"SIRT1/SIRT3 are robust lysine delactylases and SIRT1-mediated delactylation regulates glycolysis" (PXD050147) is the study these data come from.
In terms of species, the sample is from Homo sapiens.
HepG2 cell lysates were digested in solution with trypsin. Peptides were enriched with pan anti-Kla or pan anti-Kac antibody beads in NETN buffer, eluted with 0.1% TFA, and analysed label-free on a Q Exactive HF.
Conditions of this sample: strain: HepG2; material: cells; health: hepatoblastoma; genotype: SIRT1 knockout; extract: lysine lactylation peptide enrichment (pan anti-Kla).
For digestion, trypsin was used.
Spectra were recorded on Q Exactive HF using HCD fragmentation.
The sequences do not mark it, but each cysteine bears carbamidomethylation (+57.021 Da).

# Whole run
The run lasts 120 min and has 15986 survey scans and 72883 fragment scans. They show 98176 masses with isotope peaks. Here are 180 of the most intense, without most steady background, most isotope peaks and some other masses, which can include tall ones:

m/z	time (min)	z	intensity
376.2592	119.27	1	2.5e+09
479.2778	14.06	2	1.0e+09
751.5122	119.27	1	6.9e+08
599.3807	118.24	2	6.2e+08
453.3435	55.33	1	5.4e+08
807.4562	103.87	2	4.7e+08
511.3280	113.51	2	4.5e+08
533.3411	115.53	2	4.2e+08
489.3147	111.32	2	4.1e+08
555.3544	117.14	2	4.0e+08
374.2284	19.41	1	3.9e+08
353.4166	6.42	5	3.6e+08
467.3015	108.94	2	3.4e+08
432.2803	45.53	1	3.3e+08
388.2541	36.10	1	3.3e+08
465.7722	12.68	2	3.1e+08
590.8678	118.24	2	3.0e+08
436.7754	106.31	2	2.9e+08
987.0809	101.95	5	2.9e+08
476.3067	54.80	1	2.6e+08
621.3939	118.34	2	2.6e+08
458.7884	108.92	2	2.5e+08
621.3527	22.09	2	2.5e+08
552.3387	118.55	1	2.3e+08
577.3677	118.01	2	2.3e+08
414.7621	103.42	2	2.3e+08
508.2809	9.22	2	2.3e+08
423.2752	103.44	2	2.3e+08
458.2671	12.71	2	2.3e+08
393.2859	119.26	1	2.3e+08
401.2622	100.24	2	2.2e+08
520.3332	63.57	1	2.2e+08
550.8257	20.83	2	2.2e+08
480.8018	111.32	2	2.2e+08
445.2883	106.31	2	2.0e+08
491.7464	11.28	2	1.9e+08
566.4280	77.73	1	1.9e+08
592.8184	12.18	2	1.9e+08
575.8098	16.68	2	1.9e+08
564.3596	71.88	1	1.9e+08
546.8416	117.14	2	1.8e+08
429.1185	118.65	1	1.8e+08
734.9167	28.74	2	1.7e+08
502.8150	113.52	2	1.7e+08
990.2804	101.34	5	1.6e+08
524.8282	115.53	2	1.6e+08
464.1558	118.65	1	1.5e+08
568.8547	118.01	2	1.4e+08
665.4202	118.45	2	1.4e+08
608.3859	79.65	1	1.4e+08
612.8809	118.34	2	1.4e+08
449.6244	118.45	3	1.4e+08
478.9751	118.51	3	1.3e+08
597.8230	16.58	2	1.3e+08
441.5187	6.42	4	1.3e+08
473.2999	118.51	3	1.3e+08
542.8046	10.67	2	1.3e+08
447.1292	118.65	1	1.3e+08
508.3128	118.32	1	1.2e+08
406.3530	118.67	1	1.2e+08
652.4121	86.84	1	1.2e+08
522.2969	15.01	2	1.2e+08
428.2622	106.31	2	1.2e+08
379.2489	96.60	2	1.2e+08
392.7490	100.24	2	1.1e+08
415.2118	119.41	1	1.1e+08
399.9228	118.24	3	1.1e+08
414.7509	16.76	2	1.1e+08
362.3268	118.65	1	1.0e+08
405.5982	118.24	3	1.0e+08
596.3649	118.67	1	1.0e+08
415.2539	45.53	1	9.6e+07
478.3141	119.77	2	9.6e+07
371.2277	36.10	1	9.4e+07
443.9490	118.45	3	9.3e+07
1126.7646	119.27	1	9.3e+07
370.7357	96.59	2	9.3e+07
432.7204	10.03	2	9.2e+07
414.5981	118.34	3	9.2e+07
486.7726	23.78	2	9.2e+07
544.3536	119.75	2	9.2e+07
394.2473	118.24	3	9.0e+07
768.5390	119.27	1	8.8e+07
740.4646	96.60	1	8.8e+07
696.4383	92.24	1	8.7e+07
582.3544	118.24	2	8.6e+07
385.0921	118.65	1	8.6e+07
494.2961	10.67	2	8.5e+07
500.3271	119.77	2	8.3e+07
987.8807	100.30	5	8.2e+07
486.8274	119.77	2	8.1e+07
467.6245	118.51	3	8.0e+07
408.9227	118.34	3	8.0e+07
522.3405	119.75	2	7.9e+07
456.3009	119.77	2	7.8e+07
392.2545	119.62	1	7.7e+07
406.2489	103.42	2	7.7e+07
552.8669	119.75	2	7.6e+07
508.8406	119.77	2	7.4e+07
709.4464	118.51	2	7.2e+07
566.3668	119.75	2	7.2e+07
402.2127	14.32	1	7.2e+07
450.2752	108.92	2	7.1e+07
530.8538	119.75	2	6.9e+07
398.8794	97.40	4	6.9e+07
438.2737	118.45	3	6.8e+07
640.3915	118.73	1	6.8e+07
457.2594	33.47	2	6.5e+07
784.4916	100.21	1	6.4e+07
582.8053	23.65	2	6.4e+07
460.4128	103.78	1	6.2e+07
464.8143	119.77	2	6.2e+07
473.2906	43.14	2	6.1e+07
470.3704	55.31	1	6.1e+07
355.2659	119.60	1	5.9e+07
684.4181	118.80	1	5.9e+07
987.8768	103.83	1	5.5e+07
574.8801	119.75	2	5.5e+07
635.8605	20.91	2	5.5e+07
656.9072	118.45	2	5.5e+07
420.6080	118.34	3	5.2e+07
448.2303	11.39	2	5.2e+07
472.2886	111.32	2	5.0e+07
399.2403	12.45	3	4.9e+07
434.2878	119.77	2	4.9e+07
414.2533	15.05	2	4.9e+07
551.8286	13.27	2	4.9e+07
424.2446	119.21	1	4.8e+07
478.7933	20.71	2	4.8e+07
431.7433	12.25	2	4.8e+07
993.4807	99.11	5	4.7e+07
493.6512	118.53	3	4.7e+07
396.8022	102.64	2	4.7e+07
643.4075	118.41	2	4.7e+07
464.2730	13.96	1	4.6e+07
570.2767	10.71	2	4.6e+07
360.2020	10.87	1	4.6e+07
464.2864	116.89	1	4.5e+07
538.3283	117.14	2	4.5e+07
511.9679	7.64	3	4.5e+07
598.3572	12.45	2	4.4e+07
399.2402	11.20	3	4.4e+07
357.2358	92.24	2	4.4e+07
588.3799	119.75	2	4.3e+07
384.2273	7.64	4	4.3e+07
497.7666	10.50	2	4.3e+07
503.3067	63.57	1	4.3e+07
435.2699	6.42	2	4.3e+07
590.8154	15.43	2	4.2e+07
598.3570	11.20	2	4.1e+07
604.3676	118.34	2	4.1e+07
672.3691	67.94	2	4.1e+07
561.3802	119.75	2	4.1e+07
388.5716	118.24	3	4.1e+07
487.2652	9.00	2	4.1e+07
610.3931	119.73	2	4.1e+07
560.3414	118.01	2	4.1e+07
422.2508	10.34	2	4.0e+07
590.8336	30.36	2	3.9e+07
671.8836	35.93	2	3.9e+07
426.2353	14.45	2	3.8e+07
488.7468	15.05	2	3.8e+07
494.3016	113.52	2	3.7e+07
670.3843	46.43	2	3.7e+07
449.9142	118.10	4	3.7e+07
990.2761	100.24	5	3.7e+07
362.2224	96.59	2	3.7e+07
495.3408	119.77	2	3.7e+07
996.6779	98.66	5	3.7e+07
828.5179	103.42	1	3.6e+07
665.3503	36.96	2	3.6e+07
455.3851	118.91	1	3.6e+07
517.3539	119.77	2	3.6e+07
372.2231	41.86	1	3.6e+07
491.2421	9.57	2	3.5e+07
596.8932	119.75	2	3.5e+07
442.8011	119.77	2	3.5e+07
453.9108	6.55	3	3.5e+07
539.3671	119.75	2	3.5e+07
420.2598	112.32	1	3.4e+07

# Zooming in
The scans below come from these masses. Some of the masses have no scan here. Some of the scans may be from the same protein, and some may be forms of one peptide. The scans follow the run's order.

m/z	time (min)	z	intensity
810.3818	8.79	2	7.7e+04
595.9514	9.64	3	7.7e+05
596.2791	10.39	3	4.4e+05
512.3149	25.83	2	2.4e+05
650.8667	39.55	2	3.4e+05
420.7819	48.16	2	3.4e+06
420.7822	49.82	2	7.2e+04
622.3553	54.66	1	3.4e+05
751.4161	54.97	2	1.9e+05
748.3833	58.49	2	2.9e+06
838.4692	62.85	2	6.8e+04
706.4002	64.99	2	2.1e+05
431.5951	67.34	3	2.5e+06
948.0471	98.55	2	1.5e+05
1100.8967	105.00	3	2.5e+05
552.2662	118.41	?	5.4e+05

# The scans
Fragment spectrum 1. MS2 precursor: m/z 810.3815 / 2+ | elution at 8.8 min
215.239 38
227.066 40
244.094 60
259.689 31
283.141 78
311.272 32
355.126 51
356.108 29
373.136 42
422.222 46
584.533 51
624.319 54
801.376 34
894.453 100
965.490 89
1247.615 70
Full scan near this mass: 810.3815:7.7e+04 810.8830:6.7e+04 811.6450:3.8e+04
Peptide matches:
#1 QDEPGQAGSQK[+72.0211]SSTK - 40%
Matched peaks: 422.222 = y4 | 894.453 = y8 | 965.490 = y9 | 1247.615 = y12 | 624.319 = y12++ | 244.094 = b2 | 373.136 = b3 | 227.066 = b2-NH3 | 355.126 = b3-H2O | 356.108 = b3-NH3 | 801.376 = prec-H2O++ | 283.141 = internal PGQ

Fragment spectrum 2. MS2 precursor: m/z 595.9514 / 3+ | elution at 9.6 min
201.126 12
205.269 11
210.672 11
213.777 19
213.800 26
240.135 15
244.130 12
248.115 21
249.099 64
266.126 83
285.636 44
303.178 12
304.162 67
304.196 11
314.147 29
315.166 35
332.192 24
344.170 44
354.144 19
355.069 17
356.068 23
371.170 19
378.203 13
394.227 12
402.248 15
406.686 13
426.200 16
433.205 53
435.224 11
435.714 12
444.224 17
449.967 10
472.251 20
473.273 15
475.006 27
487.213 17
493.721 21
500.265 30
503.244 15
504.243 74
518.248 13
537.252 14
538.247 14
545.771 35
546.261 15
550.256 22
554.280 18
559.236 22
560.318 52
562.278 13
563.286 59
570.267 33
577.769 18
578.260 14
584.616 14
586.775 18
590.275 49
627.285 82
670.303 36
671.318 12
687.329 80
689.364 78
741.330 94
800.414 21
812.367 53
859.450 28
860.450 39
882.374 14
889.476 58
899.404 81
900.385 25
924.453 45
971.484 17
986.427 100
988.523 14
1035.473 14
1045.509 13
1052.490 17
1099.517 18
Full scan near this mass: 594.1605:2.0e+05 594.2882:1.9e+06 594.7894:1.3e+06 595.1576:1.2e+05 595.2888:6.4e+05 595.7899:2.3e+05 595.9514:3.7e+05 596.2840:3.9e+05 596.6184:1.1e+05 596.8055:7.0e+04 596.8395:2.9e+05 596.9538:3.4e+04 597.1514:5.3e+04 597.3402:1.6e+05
Peptide matches:
#1 KDENK[+72.0211]LSSANGHEER - 40%
#2 K[+72.0211]DENKLSSANGHEER - 25%
Matched peaks under the best match: 304.162 = y2 | 433.205 = y3 | 570.267 = y4 | 285.636 = y4++ | 627.285 = y5 | 314.147 = y5++ | 741.330 = y6 | 371.170 = y6++ | 812.367 = y7 | 406.686 = y7++ | 899.404 = y8 | 986.427 = y9 | 493.721 = y9++ | 1099.517 = y10 | 550.256 = y10++ | 244.130 = b2 | 487.213 = b4 | 687.329 = b5 | 344.170 = b5++ | 800.414 = b6 | 444.224 = b7++ | 1045.509 = b9 | 882.374 = y8-NH3 | 670.303 = b5-NH3 | 435.224 = b7-H2O++ | 435.714 = b7-NH3++ | 590.275 = prec-NH3+++ | 315.166 = internal NK[+72.0211] | 559.236 = internal DENK[+72.0211]

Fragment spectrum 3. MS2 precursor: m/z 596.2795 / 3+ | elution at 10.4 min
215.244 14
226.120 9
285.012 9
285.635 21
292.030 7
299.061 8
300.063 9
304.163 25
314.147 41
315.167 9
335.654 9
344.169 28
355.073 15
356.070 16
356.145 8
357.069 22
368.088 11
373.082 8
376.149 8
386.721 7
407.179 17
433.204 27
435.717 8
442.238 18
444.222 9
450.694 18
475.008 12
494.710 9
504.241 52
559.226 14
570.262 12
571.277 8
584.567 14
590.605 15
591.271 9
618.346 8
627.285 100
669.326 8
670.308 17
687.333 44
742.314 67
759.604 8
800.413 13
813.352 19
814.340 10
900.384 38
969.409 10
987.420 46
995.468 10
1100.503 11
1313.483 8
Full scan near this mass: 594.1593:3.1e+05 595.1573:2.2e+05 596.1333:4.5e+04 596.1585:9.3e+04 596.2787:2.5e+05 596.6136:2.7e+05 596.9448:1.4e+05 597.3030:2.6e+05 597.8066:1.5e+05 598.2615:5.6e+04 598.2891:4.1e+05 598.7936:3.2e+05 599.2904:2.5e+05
Peptide matches:
#1 K[+72.0211]DENKLSSAN[+0.9840]GHEER - 40%
Matched peaks: 304.163 = y2 | 433.204 = y3 | 570.262 = y4 | 285.635 = y4++ | 627.285 = y5 | 314.147 = y5++ | 742.314 = y6 | 813.352 = y7 | 407.179 = y7++ | 900.384 = y8 | 450.694 = y8++ | 987.420 = y9 | 1100.503 = y10 | 687.333 = b5 | 344.169 = b5++ | 800.413 = b6 | 444.222 = b7++ | 969.409 = y9-H2O | 669.326 = b5-H2O | 670.308 = b5-NH3 | 335.654 = b5-NH3++ | 435.717 = b7-NH3++ | 590.605 = prec-NH3+++

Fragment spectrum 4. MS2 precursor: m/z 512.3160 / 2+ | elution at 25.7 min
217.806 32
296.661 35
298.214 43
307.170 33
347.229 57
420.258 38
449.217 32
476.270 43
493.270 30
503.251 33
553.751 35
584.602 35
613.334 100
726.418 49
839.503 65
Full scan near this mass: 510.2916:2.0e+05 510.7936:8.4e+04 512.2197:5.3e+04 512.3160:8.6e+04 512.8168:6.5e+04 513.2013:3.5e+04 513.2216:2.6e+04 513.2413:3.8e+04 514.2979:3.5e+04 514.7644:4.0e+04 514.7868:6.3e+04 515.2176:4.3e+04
Peptide matches:
#1 ALLIHEK[+72.0211]K - 45%
#2 ALLIHEKK[+72.0211] - 30%
Matched peaks under the best match: 347.229 = y2 | 476.270 = y3 | 613.334 = y4 | 307.170 = y4++ | 726.418 = y5 | 839.503 = y6 | 420.258 = y6++ | 298.214 = b3

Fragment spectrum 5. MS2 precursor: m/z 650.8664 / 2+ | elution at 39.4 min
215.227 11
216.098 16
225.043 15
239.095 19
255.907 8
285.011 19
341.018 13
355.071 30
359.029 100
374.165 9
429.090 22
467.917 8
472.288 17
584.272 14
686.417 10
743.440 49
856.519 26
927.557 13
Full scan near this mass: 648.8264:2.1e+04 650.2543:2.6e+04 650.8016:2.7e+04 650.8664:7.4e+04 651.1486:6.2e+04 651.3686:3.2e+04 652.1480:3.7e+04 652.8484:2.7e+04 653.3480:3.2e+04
Peptide matches:
#1 ASSQALGTIPK[+72.0211]R - 40%
Matched peaks: 472.288 = y3 | 686.417 = y5 | 743.440 = y6 | 856.519 = y7 | 927.557 = y8 | 374.165 = b4

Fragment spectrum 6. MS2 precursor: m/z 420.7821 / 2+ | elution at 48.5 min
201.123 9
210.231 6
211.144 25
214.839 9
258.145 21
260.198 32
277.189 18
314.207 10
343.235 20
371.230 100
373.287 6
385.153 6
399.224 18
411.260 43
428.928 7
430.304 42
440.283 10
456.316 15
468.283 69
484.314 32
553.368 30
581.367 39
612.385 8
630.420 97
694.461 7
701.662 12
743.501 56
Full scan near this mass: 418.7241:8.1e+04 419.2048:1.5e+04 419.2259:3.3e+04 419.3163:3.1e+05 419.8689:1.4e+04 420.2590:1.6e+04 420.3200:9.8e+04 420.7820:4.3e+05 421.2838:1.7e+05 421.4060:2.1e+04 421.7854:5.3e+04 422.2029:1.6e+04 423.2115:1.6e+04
Peptide matches:
#1 PLLKEIK - 60%
Matched peaks: 260.198 = y2 | 630.420 = y5 | 743.501 = y6 | 211.144 = b2 | 581.367 = b5 | 694.461 = b6 | 371.230 = y3-H2O | 553.368 = a5 | 258.145 = internal KE | 484.314 = internal LLKE

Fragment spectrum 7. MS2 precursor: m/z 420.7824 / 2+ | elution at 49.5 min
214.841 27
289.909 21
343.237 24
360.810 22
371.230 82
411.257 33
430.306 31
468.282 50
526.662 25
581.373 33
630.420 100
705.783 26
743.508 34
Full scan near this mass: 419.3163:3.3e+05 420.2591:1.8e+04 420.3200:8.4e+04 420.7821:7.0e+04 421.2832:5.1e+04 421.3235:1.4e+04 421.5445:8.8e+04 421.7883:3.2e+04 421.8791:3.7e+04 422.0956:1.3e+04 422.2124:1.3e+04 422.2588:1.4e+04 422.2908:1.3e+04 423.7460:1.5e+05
Peptide matches:
#1 LPK[+72.0211]GILK - 45%
#2 IPK[+72.0211]GILK - 45%
Matched peaks under the best match: 430.306 = y4 | 630.420 = y5 | 411.257 = b3 | 468.282 = b4 | 581.373 = b5 | 371.230 = internal K[+72.0211]GI

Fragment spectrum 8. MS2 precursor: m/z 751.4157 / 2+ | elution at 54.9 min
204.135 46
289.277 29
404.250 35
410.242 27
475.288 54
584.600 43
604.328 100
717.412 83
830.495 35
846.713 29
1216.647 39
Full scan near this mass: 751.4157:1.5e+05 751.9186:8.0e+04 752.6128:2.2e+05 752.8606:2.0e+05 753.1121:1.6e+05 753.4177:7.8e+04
Peptide matches:
#1 SVVGSNQLIEAK[+72.0211]GK - 85%
Matched peaks: 204.135 = y2 | 404.250 = y3 | 475.288 = y4 | 604.328 = y5 | 717.412 = y6 | 830.495 = y7 | 1216.647 = y11

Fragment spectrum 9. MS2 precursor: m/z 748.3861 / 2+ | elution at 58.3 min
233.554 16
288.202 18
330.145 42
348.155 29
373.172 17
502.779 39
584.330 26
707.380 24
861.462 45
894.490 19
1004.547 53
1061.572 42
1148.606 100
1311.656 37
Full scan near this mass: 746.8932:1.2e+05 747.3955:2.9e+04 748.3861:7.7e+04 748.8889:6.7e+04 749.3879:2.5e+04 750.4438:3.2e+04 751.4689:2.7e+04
Peptide matches:
#1 SPYSGPK[+72.0211]FNSAIR - 75%
Matched peaks: 288.202 = y2 | 707.380 = y6 | 1004.547 = y8 | 502.779 = y8++ | 1061.572 = y9 | 1148.606 = y10 | 1311.656 = y11 | 348.155 = b3 | 330.145 = b3-H2O

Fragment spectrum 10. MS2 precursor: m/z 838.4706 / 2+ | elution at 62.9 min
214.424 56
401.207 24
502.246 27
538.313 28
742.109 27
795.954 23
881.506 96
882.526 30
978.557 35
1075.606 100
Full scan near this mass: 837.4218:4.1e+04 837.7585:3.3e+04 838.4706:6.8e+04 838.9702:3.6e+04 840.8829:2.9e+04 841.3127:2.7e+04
Peptide matches:
#1 ATLDTVPPPPPSK[+72.0211]VGK - 35%
Matched peaks: 881.506 = y8 | 978.557 = y9 | 1075.606 = y10 | 538.313 = y10++ | 401.207 = b4 | 502.246 = b5

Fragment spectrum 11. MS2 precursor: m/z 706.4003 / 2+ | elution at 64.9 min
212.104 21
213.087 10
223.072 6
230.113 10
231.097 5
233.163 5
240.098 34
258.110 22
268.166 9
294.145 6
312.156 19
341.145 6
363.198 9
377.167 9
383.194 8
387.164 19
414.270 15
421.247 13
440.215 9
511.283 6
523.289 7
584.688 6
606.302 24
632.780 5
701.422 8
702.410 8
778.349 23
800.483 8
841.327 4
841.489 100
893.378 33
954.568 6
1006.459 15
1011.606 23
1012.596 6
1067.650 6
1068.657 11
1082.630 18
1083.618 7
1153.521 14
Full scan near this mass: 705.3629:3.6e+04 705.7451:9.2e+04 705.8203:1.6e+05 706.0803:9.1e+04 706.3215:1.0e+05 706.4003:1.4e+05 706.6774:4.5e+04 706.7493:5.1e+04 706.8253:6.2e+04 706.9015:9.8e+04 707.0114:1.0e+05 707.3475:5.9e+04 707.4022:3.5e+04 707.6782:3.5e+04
Peptide matches:
#1 ETVAGIPNK[+72.0211]VGVR - 40%
Matched peaks: 841.489 = y7 | 421.247 = y7++ | 954.568 = y8 | 1082.630 = y10 | 231.097 = b2 | 213.087 = b2-H2O | 312.156 = b3-H2O | 383.194 = b4-H2O | 440.215 = b5-H2O | 268.166 = internal GIP | 511.283 = internal PNK[+72.0211]V

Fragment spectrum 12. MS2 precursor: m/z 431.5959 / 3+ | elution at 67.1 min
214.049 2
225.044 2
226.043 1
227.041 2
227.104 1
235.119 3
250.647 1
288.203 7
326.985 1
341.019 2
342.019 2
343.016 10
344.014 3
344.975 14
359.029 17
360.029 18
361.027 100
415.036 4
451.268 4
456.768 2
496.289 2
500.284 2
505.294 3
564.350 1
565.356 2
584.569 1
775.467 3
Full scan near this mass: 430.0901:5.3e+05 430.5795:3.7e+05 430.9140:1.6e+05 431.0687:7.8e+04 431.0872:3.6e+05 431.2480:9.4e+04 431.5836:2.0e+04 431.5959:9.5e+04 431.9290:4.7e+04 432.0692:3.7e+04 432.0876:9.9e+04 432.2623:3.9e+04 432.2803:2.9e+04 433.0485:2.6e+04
Peptide matches:
#1 IGLPHSIK[+72.0211]LSR - 35%
Matched peaks: 775.467 = y6 | 456.768 = y7++ | 505.294 = y8++ | 496.289 = y8-H2O++ | 451.268 = b8-NH3++

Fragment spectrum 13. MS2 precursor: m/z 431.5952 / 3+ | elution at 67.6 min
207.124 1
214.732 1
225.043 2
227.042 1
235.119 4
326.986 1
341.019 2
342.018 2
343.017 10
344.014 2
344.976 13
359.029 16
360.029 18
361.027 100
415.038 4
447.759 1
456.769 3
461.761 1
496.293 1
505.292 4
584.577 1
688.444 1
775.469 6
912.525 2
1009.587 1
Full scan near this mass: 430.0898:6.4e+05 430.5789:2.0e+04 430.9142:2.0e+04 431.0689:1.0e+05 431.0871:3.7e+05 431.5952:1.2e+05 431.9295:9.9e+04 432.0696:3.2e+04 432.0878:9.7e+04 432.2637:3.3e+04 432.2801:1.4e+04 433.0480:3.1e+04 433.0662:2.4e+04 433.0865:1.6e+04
Peptide matches:
#1 IGLPHSIK[+72.0211]LSR - 35%
Matched peaks: 688.444 = y5 | 775.469 = y6 | 912.525 = y7 | 456.769 = y7++ | 1009.587 = y8 | 505.292 = y8++ | 447.759 = y7-H2O++ | 496.293 = y8-H2O++

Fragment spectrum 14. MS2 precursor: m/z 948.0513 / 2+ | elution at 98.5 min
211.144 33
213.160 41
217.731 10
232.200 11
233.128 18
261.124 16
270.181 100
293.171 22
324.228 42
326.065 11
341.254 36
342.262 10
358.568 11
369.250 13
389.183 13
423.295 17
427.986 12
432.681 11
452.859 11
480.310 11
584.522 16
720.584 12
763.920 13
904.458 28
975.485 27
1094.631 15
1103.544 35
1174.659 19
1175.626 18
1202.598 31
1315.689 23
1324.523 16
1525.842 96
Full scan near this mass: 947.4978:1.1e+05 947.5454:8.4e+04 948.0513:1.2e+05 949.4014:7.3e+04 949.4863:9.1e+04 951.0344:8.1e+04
Peptide matches:
#1 VLGVPIIVQASQAEK[+72.0211]NR picked at isotope +1 - 90%
Matched peaks: 904.458 = y7 | 975.485 = y8 | 1103.544 = y9 | 1202.598 = y10 | 1315.689 = y11 | 1525.842 = y13 | 213.160 = b2 | 270.181 = b3 | 369.250 = b4 | 341.254 = a4 | 211.144 = internal PI | 324.228 = internal PII | 423.295 = internal VPII

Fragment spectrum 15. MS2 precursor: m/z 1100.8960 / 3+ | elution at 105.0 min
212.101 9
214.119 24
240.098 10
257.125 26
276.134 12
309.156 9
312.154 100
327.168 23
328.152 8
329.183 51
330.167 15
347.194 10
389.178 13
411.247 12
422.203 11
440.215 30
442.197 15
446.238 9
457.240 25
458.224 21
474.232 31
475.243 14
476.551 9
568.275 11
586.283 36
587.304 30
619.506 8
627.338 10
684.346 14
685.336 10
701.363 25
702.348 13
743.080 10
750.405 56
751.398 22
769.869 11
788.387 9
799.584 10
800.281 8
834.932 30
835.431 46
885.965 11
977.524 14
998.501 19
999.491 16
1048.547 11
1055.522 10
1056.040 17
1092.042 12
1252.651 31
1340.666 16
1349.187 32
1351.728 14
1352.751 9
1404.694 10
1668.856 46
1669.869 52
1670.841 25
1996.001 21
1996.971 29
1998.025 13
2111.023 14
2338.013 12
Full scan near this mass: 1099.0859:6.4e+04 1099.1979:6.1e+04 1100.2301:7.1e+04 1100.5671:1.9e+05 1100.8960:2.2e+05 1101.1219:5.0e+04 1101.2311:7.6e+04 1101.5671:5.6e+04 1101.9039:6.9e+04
Peptide matches:
#1 MSKQQPTQFINPETPGYVGFANLPNQVHR picked at isotope +2 - 80%
Matched peaks: 411.247 = y3 | 750.405 = y6 | 977.524 = y8 | 1252.651 = y11 | 1351.728 = y12 | 1668.856 = y15 | 834.932 = y15++ | 1996.001 = y18 | 998.501 = y18++ | 1055.522 = y19++ | 276.134 = internal GFA | 309.156 = internal QPT-H2O | 327.168 = internal QPT | 328.152 = internal PET | 446.238 = internal FANL | 474.232 = internal PTQF | 701.363 = internal PTQFIN | 835.431 = y15++ 13C | 1669.869 = y15 13C

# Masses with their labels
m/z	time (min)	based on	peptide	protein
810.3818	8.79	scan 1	QDEPGQAGSQK[+72.0211]SSTK (only a guess)	ARID2, if the peptide is right
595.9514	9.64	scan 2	KDENK[+72.0211]LSSANGHEER (only a guess)	RBM39, if the peptide is right
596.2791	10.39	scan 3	K[+72.0211]DENKLSSAN[+0.9840]GHEER (only a guess)	RBM39, if the peptide is right
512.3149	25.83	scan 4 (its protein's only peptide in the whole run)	ALLIHEK[+72.0211]K (only a guess)	GTF2E1, if the peptide is right (rests on one peptide)
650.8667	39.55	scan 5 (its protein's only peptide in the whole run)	ASSQALGTIPK[+72.0211]R (only a guess)	MCRS1, if the peptide is right (rests on one peptide)
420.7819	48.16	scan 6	PLLKEIK (uncertain)	-
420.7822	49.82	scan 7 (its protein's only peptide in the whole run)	LPK[+72.0211]GILK (I or L uncertain)	TRAPPC11 (or a close relative) (rests on one peptide)
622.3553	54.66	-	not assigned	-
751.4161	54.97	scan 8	SVVGSNQLIEAK[+72.0211]GK	SEPTIN2
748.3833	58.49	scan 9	SPYSGPK[+72.0211]FNSAIR (uncertain)	RBM39, if the peptide is right
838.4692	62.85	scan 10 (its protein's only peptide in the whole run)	ATLDTVPPPPPSK[+72.0211]VGK (only a guess)	TICRR, if the peptide is right (rests on one peptide)
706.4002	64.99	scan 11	ETVAGIPNK[+72.0211]VGVR (only a guess)	ARID2, if the peptide is right
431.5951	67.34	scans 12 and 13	IGLPHSIK[+72.0211]LSR (only a guess)	RBM39, if the peptide is right
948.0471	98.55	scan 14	VLGVPIIVQASQAEK[+72.0211]NR picked at isotope +1	RBM39
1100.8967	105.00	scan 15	MSKQQPTQFINPETPGYVGFANLPNQVHR picked at isotope +2 (uncertain)	SEPTIN2, if the peptide is right
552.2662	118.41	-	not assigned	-